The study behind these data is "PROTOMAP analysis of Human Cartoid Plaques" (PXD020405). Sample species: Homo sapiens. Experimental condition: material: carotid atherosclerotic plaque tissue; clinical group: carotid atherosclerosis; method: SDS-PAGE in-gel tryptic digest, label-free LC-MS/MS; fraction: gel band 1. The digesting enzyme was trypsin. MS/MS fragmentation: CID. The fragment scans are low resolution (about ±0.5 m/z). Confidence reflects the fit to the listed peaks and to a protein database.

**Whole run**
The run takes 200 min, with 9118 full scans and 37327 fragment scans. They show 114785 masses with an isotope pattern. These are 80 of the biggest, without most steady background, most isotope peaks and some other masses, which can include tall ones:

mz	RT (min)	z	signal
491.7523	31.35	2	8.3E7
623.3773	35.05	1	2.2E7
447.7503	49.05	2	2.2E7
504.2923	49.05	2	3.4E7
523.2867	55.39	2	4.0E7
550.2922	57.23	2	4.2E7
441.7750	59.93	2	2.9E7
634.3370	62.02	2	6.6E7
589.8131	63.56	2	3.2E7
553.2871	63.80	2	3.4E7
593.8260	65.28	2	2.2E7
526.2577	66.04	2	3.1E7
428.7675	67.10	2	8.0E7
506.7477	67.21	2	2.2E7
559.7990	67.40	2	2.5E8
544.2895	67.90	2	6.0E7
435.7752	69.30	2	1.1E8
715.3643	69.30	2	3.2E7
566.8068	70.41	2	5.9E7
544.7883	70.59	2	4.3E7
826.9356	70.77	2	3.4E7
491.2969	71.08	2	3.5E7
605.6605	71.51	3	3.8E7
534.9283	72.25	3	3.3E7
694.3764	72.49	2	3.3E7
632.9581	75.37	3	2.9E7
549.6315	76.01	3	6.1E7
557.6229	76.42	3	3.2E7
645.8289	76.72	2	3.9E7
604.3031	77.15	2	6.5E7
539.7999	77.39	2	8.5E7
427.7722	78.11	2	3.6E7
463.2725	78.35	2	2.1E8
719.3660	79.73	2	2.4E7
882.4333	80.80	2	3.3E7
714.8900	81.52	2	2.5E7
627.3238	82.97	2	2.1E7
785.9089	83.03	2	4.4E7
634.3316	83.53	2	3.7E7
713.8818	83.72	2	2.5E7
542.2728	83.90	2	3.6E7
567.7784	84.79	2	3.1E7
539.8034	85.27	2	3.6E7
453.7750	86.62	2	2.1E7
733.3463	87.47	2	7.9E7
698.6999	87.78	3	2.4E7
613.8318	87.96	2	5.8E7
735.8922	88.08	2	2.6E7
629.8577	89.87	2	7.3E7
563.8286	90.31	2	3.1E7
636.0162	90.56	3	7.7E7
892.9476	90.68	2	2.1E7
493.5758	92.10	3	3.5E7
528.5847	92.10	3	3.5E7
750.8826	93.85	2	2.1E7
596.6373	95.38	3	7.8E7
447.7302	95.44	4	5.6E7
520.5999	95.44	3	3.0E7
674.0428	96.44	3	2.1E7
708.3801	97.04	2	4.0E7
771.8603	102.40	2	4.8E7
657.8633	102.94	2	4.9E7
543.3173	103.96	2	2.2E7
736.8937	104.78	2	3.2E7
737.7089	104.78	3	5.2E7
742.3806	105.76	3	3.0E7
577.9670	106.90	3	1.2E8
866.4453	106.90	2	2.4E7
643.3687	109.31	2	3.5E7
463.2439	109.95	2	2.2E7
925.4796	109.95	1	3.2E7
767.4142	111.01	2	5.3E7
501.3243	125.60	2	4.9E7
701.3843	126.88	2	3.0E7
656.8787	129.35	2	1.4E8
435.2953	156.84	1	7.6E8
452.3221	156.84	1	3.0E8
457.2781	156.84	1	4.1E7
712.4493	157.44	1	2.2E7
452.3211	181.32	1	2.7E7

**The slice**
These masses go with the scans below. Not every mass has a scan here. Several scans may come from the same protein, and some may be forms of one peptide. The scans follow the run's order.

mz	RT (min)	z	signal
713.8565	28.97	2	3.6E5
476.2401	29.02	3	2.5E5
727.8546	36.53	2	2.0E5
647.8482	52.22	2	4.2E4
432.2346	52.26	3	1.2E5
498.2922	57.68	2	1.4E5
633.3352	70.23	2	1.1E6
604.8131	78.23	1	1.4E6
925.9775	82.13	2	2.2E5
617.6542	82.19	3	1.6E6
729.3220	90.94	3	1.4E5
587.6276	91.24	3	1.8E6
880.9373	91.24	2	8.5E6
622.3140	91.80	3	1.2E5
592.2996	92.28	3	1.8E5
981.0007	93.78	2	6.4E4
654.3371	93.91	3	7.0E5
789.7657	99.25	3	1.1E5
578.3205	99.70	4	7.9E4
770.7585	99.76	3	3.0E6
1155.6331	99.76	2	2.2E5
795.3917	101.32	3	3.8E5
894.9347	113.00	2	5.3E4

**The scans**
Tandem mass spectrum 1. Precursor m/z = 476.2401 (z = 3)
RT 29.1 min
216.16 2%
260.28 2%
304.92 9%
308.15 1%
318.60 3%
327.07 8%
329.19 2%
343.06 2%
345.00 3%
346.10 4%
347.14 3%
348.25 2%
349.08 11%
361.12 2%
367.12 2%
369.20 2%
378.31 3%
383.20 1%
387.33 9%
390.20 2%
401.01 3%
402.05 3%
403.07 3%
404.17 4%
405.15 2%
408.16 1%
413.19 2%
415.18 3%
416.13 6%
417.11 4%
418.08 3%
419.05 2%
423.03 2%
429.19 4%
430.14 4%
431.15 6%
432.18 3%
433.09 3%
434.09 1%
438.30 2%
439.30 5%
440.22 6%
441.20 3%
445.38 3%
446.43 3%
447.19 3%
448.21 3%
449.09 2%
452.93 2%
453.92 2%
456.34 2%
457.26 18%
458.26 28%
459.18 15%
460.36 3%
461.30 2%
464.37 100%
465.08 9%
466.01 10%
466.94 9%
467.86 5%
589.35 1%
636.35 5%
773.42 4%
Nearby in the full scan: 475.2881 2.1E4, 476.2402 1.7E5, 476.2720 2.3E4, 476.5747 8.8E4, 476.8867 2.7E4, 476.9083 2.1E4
Interpreted peaks: 431.15 = y3 +QQR, 773.42 = y7, 387.33 = y7²⁺, 458.26 = b4
ID: EDGRPVPSGTQQR, 90%
Source protein: Basement membrane-specific heparan sulfate proteoglycan core protein (HSPG2, P98160)

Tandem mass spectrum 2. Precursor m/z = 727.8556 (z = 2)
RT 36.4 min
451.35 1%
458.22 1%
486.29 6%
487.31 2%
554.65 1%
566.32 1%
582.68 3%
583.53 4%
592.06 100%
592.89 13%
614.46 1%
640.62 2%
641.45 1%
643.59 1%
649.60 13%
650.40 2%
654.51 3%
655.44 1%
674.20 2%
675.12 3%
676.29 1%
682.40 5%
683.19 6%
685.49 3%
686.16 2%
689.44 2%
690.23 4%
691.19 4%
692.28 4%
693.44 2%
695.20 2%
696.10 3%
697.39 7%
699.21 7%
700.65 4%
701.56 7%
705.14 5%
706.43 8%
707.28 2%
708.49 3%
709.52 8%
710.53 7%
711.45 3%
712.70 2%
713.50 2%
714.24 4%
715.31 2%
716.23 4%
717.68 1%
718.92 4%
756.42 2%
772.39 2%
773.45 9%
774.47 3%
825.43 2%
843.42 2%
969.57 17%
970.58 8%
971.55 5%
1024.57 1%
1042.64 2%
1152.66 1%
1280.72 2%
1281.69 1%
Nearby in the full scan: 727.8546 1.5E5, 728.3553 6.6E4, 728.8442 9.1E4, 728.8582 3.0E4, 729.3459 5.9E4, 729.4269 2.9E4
Interpreted peaks: 773.45 = y7, 969.57 = y9 +PV, 592.06 = y11²⁺ +GR, 649.60 = y12²⁺ +D, 486.29 = b4, 682.40 = b6 +PV, 1024.57 = b10, 718.92 = p-H2O²⁺, 487.31 = b4 isotope, 774.47 = y7 isotope, 970.58 = y9 isotope
ID: [+27.9949]-EDGRPVPSGTQQR, 85%
Source protein: Basement membrane-specific heparan sulfate proteoglycan core protein (HSPG2, P98160)

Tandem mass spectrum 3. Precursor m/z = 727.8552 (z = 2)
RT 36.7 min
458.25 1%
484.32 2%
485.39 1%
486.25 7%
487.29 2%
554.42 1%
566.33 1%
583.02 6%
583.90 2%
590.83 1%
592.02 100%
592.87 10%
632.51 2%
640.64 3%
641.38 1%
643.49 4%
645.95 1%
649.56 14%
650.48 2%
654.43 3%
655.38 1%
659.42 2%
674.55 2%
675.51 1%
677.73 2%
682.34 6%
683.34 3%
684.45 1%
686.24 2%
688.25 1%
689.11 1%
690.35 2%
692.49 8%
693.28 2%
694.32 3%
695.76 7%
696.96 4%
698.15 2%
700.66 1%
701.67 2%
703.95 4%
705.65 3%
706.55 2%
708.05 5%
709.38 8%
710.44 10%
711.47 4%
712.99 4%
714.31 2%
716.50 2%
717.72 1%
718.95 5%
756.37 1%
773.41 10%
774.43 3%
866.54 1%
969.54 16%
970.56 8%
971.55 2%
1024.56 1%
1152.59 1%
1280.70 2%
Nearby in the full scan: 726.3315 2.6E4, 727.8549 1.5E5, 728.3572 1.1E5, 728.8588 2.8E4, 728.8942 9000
Same precursor as scan 2 and at about the same time. The peaks in common include that scan's b4, b6, y7, y9, y11²⁺ and y12²⁺.
Interpreted peaks: 773.41 = y7, 969.54 = y9 +PV, 592.02 = y11²⁺ +GR, 649.56 = y12²⁺ +D, 486.25 = b4, 682.34 = b6 +PV, 659.42 = y6-NH3, 654.43 = a6, 718.95 = p-H2O²⁺, 487.29 = b4 isotope, 683.34 = b6 isotope, 774.43 = y7 isotope, 970.56 = y9 isotope
ID: [+27.9949]-EDGRPVPSGTQQR, 85%
Source protein: Basement membrane-specific heparan sulfate proteoglycan core protein (HSPG2, P98160)

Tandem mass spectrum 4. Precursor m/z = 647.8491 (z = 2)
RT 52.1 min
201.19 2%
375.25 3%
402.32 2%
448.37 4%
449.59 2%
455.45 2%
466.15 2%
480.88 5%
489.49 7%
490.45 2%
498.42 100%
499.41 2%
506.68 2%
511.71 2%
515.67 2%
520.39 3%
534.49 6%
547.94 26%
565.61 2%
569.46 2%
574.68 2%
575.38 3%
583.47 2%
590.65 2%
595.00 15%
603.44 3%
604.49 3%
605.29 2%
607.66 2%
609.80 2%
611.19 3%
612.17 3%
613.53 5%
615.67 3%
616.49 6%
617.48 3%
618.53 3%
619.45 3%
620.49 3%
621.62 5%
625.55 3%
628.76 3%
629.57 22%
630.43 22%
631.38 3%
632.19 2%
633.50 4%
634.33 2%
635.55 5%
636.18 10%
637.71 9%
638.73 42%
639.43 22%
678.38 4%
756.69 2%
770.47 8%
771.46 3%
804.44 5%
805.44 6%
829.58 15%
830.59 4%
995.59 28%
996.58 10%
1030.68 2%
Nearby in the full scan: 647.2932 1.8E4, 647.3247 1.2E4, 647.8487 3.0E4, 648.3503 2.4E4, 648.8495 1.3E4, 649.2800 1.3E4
Interpreted peaks: 375.25 = y3 +SLR, 569.46 = y4 +H[+57.0215], 770.47 = y7 +GGS, 995.59 = y9 +PQ, 498.42 = y9²⁺, 547.94 = y10²⁺ +V, 201.19 = b2 +SI, 638.73 = p-H2O²⁺, 771.46 = y7 isotope, 996.58 = y9 isotope
ID: SIVPQGGSH[+57.0215]SLR, 85%
Source protein: Basement membrane-specific heparan sulfate proteoglycan core protein (HSPG2, P98160)

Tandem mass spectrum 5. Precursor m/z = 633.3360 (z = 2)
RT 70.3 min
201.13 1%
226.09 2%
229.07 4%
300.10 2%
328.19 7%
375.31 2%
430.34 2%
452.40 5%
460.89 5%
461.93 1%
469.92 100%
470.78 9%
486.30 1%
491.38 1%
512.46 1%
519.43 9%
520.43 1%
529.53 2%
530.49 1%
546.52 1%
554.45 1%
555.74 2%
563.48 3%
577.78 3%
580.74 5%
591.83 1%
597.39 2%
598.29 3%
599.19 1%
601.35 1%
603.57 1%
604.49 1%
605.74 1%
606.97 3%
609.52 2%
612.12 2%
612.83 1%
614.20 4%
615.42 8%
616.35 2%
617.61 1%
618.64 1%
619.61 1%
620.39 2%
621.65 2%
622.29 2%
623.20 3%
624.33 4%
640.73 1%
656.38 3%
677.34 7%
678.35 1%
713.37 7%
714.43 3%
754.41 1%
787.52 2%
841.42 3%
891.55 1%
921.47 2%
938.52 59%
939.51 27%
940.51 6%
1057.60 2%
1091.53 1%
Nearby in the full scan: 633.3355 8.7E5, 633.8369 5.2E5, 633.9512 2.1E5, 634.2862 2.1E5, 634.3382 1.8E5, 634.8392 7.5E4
Interpreted peaks: 656.38 = y6, 713.37 = y7 +G, 841.42 = y8 +Q, 938.52 = y9 +P, 469.92 = y9²⁺, 519.43 = y10²⁺ +V, 229.07 = b2 +[+27.9949]-SI, 328.19 = b3 +V, 300.10 = a3, 624.33 = p-H2O²⁺, 714.43 = y7 isotope, 939.51 = y9 isotope
ID: [+27.9949]-SIVPQGGSHSLR, 75% or S[+27.9949]IVPQGGSHSLR, 10%
Source protein: Basement membrane-specific heparan sulfate proteoglycan core protein (HSPG2, P98160)

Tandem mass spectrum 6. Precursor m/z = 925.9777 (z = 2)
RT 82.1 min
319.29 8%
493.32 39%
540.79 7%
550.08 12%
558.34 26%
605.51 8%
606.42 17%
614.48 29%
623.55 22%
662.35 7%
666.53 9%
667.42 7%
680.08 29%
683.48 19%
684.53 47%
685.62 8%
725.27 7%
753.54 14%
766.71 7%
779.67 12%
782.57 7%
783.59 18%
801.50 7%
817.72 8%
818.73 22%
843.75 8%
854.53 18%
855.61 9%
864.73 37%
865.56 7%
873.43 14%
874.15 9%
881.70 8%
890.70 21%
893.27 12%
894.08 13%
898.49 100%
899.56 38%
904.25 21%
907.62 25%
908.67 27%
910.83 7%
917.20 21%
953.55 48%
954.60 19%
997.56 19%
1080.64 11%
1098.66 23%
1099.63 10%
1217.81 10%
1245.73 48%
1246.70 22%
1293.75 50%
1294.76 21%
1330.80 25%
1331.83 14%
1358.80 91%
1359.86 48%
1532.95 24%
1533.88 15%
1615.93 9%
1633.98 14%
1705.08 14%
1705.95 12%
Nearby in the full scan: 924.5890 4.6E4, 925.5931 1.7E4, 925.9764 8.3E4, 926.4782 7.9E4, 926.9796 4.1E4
Interpreted peaks: 319.29 = y3 +TAK, 493.32 = y4 +C[+71.0371], 606.42 = y5 +I, 753.54 = y6 +F, 854.53 = y7 +T, 953.55 = y8 +V, 1293.75 = y12, 725.27 = y13²⁺ +R, 818.73 = y15²⁺ +SV, 558.34 = b5, 783.59 = b8 +PGA, 898.49 = b9 +D, 997.56 = b10 +V, 1098.66 = b11 +T, 550.08 = b11²⁺, 1245.73 = b12 +F, 623.55 = b12²⁺, 1358.80 = b13 +I, 680.08 = b13²⁺, 1532.95 = b14 +C[+71.0371], 1633.98 = b15 +T, 817.72 = b15²⁺, 1080.64 = b11-H2O, 540.79 = b11-H2O²⁺, 1615.93 = b15-H2O, 684.53 = a7, 1330.80 = a13, 917.20 = p-H2O²⁺, 855.61 = y7 isotope, 899.56 = b9 isotope, 954.60 = y8 isotope, 1099.63 = b11 isotope, 1246.70 = b12 isotope, 1294.76 = y12 isotope, 1359.86 = b13 isotope, 1533.88 = b14 isotope
ID: SQSVRPGADVTFIC[+71.0371]TAK, 90%
Source protein: Basement membrane-specific heparan sulfate proteoglycan core protein (HSPG2, P98160)

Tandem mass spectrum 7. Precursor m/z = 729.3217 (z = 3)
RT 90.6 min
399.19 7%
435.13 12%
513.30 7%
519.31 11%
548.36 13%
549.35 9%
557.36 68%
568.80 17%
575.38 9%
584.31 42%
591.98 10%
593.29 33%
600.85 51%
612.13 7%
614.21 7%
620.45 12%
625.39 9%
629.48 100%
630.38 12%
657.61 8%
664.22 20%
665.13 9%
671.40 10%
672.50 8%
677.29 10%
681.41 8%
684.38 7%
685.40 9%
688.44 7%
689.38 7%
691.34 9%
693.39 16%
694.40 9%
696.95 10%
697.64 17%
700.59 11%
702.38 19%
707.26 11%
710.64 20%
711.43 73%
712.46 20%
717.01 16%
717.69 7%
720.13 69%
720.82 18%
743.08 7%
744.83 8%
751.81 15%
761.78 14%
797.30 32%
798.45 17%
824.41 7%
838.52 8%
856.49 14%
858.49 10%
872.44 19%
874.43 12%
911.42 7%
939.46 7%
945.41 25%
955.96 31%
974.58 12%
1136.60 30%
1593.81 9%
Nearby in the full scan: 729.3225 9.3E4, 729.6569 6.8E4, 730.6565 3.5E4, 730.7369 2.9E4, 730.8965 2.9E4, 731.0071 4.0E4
Interpreted peaks: 593.29 = y5, 664.22 = y6 +A, 824.41 = y7 +C[+57.0215], 939.46 = y8 +D, 614.21 = y10²⁺ +C[+57.0215]Q, 657.61 = y11²⁺ +S, 743.08 = y13²⁺ +GL, 702.38 = b6, 872.44 = b8 +GL, 761.78 = b13²⁺, 1593.81 = b14 +A, 797.30 = b14²⁺, 874.43 = b16²⁺ +PG, 955.96 = b17²⁺ +Y, 575.38 = y5-H2O, 684.38 = b6-H2O, 665.13 = y6 isotope
ID: C[+71.0371]PPGYIGLSC[+57.0215]QDC[+57.0215]APGYTR, 35%
Source protein: Basement membrane-specific heparan sulfate proteoglycan core protein (HSPG2, P98160), if the peptide is right

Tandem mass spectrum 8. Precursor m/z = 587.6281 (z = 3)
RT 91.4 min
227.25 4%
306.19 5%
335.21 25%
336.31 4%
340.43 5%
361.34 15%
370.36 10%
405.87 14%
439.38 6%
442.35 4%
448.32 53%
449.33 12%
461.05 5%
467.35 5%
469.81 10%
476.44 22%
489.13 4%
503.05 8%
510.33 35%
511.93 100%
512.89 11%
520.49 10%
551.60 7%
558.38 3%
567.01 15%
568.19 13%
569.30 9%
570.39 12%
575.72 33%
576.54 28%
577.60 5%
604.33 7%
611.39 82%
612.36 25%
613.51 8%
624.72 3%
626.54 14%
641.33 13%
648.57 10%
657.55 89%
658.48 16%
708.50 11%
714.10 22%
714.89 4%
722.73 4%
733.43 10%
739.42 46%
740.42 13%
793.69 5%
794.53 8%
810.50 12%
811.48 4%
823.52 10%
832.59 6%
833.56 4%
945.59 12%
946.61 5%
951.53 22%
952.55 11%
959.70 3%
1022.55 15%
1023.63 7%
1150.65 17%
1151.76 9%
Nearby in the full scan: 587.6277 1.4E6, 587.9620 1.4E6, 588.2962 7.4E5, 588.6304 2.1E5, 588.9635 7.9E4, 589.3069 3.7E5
Interpreted peaks: 335.21 = y2 +C[+57.0215]R, 448.32 = y3 +L, 611.39 = y4 +Y, 306.19 = y4²⁺, 739.42 = y5 +Q, 370.36 = y5²⁺, 810.50 = y6 +A, 405.87 = y6²⁺, 469.81 = y7²⁺ +Q, 626.54 = y10²⁺ +PTD, 510.33 = b5, 708.50 = b7 +PT, 823.52 = b8 +D, 951.53 = b9 +Q, 476.44 = b9²⁺, 1022.55 = b10 +A, 511.93 = b10²⁺, 1150.65 = b11 +Q, 575.72 = b11²⁺, 657.55 = b12²⁺ +Y, 714.10 = b13²⁺ +L, 467.35 = b9-H2O²⁺, 567.01 = b11-H2O²⁺, 648.57 = b12-H2O²⁺, 449.33 = y3 isotope, 612.36 = y4 isotope, 811.48 = y6 isotope, 952.55 = b9 isotope, 1023.63 = b10 isotope, 1151.76 = b11 isotope
ID: LPAVEPTDQAQYLC[+57.0215]R, 99%
Source protein: Basement membrane-specific heparan sulfate proteoglycan core protein (HSPG2, P98160)

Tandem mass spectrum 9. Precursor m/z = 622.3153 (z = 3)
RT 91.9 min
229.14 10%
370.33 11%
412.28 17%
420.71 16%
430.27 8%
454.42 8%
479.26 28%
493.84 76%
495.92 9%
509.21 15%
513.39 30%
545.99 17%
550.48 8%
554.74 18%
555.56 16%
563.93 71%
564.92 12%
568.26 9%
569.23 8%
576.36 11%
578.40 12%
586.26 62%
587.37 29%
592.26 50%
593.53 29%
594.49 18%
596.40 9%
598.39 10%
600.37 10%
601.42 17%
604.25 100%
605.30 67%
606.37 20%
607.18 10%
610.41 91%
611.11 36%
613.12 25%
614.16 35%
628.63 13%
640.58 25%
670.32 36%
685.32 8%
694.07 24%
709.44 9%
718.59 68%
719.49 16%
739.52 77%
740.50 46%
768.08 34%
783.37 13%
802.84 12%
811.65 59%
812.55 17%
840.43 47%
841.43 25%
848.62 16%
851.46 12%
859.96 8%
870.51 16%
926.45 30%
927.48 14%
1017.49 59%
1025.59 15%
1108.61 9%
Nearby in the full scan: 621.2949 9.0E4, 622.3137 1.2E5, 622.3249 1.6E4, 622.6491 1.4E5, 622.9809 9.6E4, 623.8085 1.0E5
Interpreted peaks: 479.26 = y4, 592.26 = y5 +I, 739.52 = y6 +F, 840.43 = y7 +T, 420.71 = y7²⁺, 640.58 = y12²⁺, 718.59 = y13²⁺ +R, 768.08 = y14²⁺ +V, 811.65 = y15²⁺ +S, 430.27 = b4, 586.26 = b5 +R, 926.45 = b9, 1025.59 = b10 +V, 513.39 = b10²⁺, 694.07 = b13²⁺ +TFI, 859.96 = b16²⁺ +C[+57.0215]TA, 412.28 = b4-H2O, 568.26 = b5-H2O, 1108.61 = b11-H2O or y10-NH3, 587.37 = b5 isotope, 740.50 = y6 isotope, 841.43 = y7 isotope, 927.48 = b9 isotope
ID: [+27.9949]-SQSVRPGADVTFIC[+57.0215]TAK, 80%
Source protein: Basement membrane-specific heparan sulfate proteoglycan core protein (HSPG2, P98160), if the peptide is right

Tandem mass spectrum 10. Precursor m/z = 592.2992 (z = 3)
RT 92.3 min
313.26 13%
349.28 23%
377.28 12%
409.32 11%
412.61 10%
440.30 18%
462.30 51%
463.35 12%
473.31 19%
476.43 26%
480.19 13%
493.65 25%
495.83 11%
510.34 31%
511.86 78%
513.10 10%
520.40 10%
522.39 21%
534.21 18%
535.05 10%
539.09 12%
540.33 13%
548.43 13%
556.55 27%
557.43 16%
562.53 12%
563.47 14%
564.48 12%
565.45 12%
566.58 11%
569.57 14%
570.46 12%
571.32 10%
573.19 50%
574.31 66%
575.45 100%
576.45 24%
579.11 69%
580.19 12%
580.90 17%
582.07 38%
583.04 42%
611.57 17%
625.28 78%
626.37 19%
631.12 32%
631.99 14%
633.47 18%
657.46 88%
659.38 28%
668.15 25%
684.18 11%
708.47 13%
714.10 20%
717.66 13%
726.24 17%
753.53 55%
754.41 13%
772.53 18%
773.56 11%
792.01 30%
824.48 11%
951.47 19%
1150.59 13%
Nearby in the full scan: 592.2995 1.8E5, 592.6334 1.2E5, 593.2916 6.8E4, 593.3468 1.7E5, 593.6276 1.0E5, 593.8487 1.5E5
Relative to scan 8, this peptide measures about 14.01 Da heavier. Shared peaks include that scan's b5, b7, b9, b9²⁺, b10²⁺, b11, b12²⁺ and b13²⁺. Moved by the same mass, divided by the ion's charge: that scan's y2 to 349.28, y3 to 462.30, y4 to 625.28, y4²⁺ to 313.26, y5 to 753.53.
Interpreted peaks: 349.28 = y2 +C[+71.0371]R, 462.30 = y3 +L, 625.28 = y4 +Y, 313.26 = y4²⁺, 753.53 = y5 +Q, 377.28 = y5²⁺, 824.48 = y6 +A, 534.21 = y8²⁺ +DQ, 633.47 = y10²⁺ +PT, 510.34 = b5, 708.47 = b7 +PT, 951.47 = b9 +DQ, 476.43 = b9²⁺, 511.86 = b10²⁺ +A, 1150.59 = b11 +Q, 657.46 = b12²⁺ +Y, 714.10 = b13²⁺ +L, 463.35 = y3 isotope, 626.37 = y4 isotope, 754.41 = y5 isotope
ID: LPAVEPTDQAQYLC[+71.0371]R, 75%
Source protein: Basement membrane-specific heparan sulfate proteoglycan core protein (HSPG2, P98160), if the peptide is right

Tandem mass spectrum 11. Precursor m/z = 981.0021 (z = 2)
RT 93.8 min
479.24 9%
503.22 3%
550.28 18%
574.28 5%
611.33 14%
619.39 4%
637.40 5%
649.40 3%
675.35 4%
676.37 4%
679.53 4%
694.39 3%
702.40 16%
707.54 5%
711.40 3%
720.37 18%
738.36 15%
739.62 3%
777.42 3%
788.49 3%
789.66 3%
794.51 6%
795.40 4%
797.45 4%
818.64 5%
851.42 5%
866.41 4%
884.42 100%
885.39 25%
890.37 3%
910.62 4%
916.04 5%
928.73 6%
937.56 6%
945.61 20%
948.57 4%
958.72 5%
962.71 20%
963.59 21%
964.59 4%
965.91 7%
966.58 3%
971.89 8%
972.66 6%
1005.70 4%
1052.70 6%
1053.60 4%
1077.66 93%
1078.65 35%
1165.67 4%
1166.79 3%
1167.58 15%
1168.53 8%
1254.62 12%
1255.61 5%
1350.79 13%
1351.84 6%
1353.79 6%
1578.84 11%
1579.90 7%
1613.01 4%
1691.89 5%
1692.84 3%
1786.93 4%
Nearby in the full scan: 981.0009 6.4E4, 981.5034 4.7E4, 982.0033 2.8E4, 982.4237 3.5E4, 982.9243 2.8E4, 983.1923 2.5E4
Interpreted peaks: 611.33 = y4, 797.45 = y6 +GE, 884.42 = y7 +S, 1167.58 = y10 +PAD, 1254.62 = y11 +S, 1353.79 = y12 +V, 1578.84 = y14 +PQ, 1691.89 = y15 +L, 707.54 = b6, 794.51 = b7 +S, 962.71 = b9 +PA, 1077.66 = b10 +D, 1350.79 = b13 +SGE, 1613.01 = b15 +YV, 1786.93 = b16 +C[+71.0371], 866.41 = y7-H2O, 777.42 = b7-NH3, 945.61 = b9-NH3, 679.53 = a6, 885.39 = y7 isotope, 1078.65 = b10 isotope, 1168.53 = y10 isotope, 1255.61 = y11 isotope, 1351.84 = b13 isotope, 1579.90 = y14 isotope, 1692.84 = y15 isotope
ID: LRLPQVSPADSGEYVC[+71.0371]R, 90%
Source protein: Basement membrane-specific heparan sulfate proteoglycan core protein (HSPG2, P98160)

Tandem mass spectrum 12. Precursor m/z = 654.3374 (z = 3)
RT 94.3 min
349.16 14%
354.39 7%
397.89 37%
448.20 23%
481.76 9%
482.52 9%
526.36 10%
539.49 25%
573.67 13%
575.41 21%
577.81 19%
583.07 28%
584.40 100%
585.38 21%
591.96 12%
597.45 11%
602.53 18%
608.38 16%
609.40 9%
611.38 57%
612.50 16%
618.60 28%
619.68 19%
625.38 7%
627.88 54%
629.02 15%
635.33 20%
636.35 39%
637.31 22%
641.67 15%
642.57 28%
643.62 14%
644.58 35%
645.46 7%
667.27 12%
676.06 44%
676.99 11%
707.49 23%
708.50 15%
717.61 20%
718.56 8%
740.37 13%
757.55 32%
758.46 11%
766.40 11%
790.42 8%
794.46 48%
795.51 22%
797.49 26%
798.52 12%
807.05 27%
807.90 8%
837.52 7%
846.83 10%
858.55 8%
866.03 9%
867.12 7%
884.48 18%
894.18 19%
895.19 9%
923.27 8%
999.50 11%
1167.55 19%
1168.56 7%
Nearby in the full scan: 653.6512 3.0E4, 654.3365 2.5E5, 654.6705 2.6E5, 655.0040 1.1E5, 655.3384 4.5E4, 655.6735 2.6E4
Same neutral mass as scan 11, at another charge and at about the same time. Shared peaks include that scan's b6, b7, y6, y7 and y10.
Interpreted peaks: 349.16 = y2 +C[+71.0371]R, 448.20 = y3 +V, 740.37 = y5 +EY, 797.49 = y6 +G, 884.48 = y7 +S, 999.50 = y8 +D, 1167.55 = y10 +PA, 584.40 = y10²⁺, 627.88 = y11²⁺ +S, 846.83 = y15²⁺, 608.38 = b5, 707.49 = b6 +V, 354.39 = b6²⁺, 794.46 = b7 +S, 397.89 = b7²⁺, 481.76 = b9²⁺ +PA, 539.49 = b10²⁺ +D, 583.07 = b11²⁺ +S, 676.06 = b13²⁺ +GE, 757.55 = b14²⁺ +Y, 807.05 = b15²⁺ +V, 894.18 = b16²⁺ +C[+71.0371], 837.52 = y15-H2O²⁺, 602.53 = b12-H2O²⁺, 611.38 = y4 or b12²⁺, 795.51 = b7 isotope, 798.52 = y6 isotope, 1168.56 = y10 isotope
ID: LRLPQVSPADSGEYVC[+71.0371]R, 70%
Source protein: Basement membrane-specific heparan sulfate proteoglycan core protein (HSPG2, P98160), if the peptide is right

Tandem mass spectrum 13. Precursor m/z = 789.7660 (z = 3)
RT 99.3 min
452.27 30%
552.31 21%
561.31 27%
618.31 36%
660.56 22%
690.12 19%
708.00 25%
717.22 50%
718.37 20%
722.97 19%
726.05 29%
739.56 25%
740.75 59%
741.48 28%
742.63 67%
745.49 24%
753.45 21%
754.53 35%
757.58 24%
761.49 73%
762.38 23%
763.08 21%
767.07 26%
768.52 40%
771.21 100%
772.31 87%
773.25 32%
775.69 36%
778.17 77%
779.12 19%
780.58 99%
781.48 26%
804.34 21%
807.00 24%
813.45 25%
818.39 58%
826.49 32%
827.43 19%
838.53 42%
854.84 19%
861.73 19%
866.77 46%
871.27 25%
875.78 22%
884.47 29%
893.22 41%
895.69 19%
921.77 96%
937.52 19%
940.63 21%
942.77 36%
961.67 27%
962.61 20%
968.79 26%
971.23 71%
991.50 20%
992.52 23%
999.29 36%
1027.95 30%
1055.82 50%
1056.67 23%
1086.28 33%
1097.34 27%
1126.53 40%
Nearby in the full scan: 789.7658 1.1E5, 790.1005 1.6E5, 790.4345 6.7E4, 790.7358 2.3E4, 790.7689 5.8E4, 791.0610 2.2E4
Interpreted peaks: 561.31 = y4, 761.49 = y6 +TV, 961.67 = y8 +TV, 742.63 = y13²⁺, 778.17 = y14²⁺ +A, 893.22 = y16²⁺ +TE, 942.77 = y17²⁺ +V, 999.29 = y18²⁺ +L, 1055.82 = y19²⁺ +L, 813.45 = b7, 884.47 = b8 +A, 754.53 = b14²⁺, 804.34 = b15²⁺ +V, 854.84 = b16²⁺ +T, 968.79 = b18²⁺ +VE, 1097.34 = b20²⁺ +EQ, 762.38 = y6 isotope, 962.61 = y8 isotope
ID: AE[+57.0215]LLVTEAPSKPITVTVEEQR, 45% or AELLVTE[+57.0215]APSKPITVTVEEQR, 25%
Source protein: Basement membrane-specific heparan sulfate proteoglycan core protein (HSPG2, P98160), if the peptide is right

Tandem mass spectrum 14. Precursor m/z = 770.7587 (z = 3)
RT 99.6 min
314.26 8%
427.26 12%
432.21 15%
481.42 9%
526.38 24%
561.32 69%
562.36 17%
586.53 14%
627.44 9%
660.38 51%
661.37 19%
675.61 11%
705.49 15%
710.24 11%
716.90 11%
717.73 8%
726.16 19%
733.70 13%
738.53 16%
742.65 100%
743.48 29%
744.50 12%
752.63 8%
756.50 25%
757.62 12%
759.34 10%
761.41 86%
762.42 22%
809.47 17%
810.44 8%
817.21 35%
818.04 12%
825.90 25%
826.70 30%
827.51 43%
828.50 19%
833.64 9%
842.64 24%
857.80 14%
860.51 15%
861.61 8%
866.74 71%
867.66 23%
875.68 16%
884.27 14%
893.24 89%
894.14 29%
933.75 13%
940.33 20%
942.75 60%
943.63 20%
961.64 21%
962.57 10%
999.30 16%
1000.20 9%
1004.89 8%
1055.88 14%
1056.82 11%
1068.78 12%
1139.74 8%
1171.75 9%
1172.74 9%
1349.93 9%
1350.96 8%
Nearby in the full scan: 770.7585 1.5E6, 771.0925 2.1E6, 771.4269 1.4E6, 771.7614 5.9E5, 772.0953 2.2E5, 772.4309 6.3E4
Interpreted peaks: 432.21 = y3 +EQR, 561.32 = y4 +E, 660.38 = y5 +V, 761.41 = y6 +T, 860.51 = y7 +V, 961.64 = y8 +T, 481.42 = y8²⁺, 1171.75 = y10 +PI, 586.53 = y10²⁺, 742.65 = y13²⁺ +PSK, 842.64 = y15²⁺ +EA, 893.24 = y16²⁺ +T, 942.75 = y17²⁺ +V, 999.30 = y18²⁺ +L, 1055.88 = y19²⁺ +L, 314.26 = b3 +AEL, 427.26 = b4 +L, 526.38 = b5 +V, 627.44 = b6 +T, 756.50 = b7 +E, 827.51 = b8 +A, 1139.74 = b11 +PSK, 1349.93 = b13 +PI, 675.61 = b13²⁺, 726.16 = b14²⁺ +T, 825.90 = b16²⁺ +VT, 875.68 = b17²⁺ +V, 940.33 = b18²⁺ +E, 1004.89 = b19²⁺ +E, 1068.78 = b20²⁺ +Q, 833.64 = y15-H2O²⁺, 738.53 = b7-H2O, 809.47 = b8-H2O, 817.21 = b16-H2O²⁺, 866.74 = b17-H2O²⁺, 562.36 = y4 isotope, 661.37 = y5 isotope, 757.62 = b7 isotope, 762.42 = y6 isotope, 810.44 = b8-H2O isotope, 828.50 = b8 isotope, 861.61 = y7 isotope, 962.57 = y8 isotope, 1350.96 = b13 isotope
ID: AELLVTEAPSKPITVTVEEQR, 99%
Source protein: Basement membrane-specific heparan sulfate proteoglycan core protein (HSPG2, P98160)

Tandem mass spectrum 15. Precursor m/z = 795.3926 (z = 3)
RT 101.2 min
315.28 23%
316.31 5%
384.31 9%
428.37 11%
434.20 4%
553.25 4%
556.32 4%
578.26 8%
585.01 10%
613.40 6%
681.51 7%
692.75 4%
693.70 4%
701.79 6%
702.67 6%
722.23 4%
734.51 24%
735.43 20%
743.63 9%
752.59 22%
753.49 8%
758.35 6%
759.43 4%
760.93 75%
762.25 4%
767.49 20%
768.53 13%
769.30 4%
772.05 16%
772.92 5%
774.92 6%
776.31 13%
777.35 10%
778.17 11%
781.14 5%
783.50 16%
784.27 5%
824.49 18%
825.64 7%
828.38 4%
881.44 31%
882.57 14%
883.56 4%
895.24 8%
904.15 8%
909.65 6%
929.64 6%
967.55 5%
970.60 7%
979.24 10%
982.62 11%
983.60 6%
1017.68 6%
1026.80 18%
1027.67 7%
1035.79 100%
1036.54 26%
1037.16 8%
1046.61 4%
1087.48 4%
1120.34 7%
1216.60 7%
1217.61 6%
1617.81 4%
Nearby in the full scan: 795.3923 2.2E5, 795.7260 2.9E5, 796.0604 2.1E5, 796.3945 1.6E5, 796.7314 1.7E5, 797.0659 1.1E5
Interpreted peaks: 315.28 = y3 +PAK, 428.37 = y4 +L, 556.32 = y5 +Q, 613.40 = y6 +G, 767.49 = y8 +PG, 384.31 = y8²⁺, 824.49 = y9 +G, 881.44 = y10 +G, 982.62 = y11 +T, 585.01 = y12²⁺ +W, 904.15 = y18²⁺, 434.20 = b4, 578.26 = b6 +GS, 776.31 = b8 +PT, 1087.48 = b11 +PTL, 1216.60 = b12 +E, 701.79 = b13²⁺ +W, 752.59 = b14²⁺ +T, 781.14 = b15²⁺ +G, 1617.81 = b16 +G, 979.24 = b20²⁺, 1035.79 = b21²⁺ +L, 895.24 = y18-H2O²⁺, 1017.68 = y21-H2O²⁺, 758.35 = b8-H2O, 743.63 = b14-H2O²⁺, 772.05 = b15-H2O²⁺, 1026.80 = y21²⁺ or b21-H2O²⁺, 759.43 = b8-H2O isotope, 825.64 = y9 isotope, 882.57 = y10 isotope, 983.60 = y11 isotope, 1217.61 = b12 isotope
ID: C[+71.0371]SATGSPTPTLEWTGGPGGQLPAK, 70%
Source protein: Basement membrane-specific heparan sulfate proteoglycan core protein (HSPG2, P98160), if the peptide is right

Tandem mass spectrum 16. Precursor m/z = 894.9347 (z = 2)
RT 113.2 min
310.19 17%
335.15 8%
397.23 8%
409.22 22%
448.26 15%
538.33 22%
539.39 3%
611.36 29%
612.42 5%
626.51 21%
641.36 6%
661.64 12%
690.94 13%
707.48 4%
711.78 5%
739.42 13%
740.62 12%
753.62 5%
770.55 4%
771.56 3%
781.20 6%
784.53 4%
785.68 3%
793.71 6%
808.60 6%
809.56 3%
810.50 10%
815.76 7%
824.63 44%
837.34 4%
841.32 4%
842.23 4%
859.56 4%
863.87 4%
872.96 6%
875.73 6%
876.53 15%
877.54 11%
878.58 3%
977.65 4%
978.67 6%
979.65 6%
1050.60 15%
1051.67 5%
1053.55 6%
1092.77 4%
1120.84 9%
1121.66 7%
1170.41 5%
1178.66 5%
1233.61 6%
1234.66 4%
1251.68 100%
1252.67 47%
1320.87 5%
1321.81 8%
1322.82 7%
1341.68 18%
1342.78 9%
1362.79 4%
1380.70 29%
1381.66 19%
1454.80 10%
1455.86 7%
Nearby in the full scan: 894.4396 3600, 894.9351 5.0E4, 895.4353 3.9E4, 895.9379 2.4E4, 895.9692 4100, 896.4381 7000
Compared with scan 8, this peptide measures about 27.99 Da heavier. Shared peaks include scan 8's y2, y3, y4, y5, y6 and y10²⁺. Moved by the same mass: scan 8's b5 to 538.33, b10 to 1050.60, b11 to 1178.66.
Interpreted peaks: 335.15 = y2 +C[+57.0215]R, 448.26 = y3 +L, 611.36 = y4 +Y, 739.42 = y5 +Q, 810.50 = y6 +A, 1053.55 = y8 +DQ, 1251.68 = y10 +PT, 626.51 = y10²⁺, 1380.70 = y11 +E, 690.94 = y11²⁺, 824.63 = y14²⁺ +PAV, 310.19 = b3 +[+27.9949]-LPA, 409.22 = b4 +V, 538.33 = b5 +E, 1050.60 = b10, 1178.66 = b11 +Q, 1341.68 = b12 +Y, 1454.80 = b13 +L, 1233.61 = y10-H2O, 1362.79 = y11-H2O, 539.39 = b5 isotope, 612.42 = y4 isotope, 1051.67 = b10 isotope, 1252.67 = y10 isotope, 1342.78 = b12 isotope, 1381.66 = y11 isotope, 1455.86 = b13 isotope
ID: [+27.9949]-LPAVEPTDQAQYLC[+57.0215]R, 90%
Source protein: Basement membrane-specific heparan sulfate proteoglycan core protein (HSPG2, P98160)

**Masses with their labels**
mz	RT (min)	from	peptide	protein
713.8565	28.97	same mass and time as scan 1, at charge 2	EDGRPVPSGTQQR	HSPG2
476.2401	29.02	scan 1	EDGRPVPSGTQQR	HSPG2
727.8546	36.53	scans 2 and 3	[+27.9949]-EDGRPVPSGTQQR	HSPG2
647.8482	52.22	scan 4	SIVPQGGSH[+57.0215]SLR	HSPG2
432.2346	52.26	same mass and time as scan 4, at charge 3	SIVPQGGSH[+57.0215]SLR	HSPG2
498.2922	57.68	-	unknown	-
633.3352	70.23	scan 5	[+27.9949]-SIVPQGGSHSLR (site uncertain)	HSPG2
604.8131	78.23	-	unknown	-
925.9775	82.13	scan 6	SQSVRPGADVTFIC[+71.0371]TAK	HSPG2
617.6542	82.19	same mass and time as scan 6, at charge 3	SQSVRPGADVTFIC[+71.0371]TAK	HSPG2
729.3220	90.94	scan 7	C[+71.0371]PPGYIGLSC[+57.0215]QDC[+57.0215]APGYTR (only a guess)	HSPG2, if the peptide is right
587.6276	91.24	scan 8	LPAVEPTDQAQYLC[+57.0215]R	HSPG2
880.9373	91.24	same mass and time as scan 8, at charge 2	LPAVEPTDQAQYLC[+57.0215]R	HSPG2
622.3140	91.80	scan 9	[+27.9949]-SQSVRPGADVTFIC[+57.0215]TAK (uncertain)	HSPG2, if the peptide is right
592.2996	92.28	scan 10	LPAVEPTDQAQYLC[+71.0371]R (uncertain)	HSPG2, if the peptide is right
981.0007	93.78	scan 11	LRLPQVSPADSGEYVC[+71.0371]R	HSPG2
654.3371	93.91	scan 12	LRLPQVSPADSGEYVC[+71.0371]R (uncertain)	HSPG2, if the peptide is right
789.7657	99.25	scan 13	AE[+57.0215]LLVTEAPSKPITVTVEEQR (only a guess)	HSPG2, if the peptide is right
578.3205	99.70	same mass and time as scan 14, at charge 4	AELLVTEAPSKPITVTVEEQR	HSPG2
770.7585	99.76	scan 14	AELLVTEAPSKPITVTVEEQR	HSPG2
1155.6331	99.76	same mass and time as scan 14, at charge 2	AELLVTEAPSKPITVTVEEQR	HSPG2
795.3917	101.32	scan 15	C[+71.0371]SATGSPTPTLEWTGGPGGQLPAK (uncertain)	HSPG2, if the peptide is right
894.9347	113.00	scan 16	[+27.9949]-LPAVEPTDQAQYLC[+57.0215]R	HSPG2

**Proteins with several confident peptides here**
- Scans 1, 2, 3, 4, 5, 6, 8, 11, 14 and 16: 6 peptides of Basement membrane-specific heparan sulfate proteoglycan core protein (HSPG2, P98160). These scans cover residues 1686-1697, 1713-1725, 1759-1796, 1920-1934 and 2102-2118 of its 4391 residues. Scans 7, 9, 10, 12, 13 and 15 may belong here too.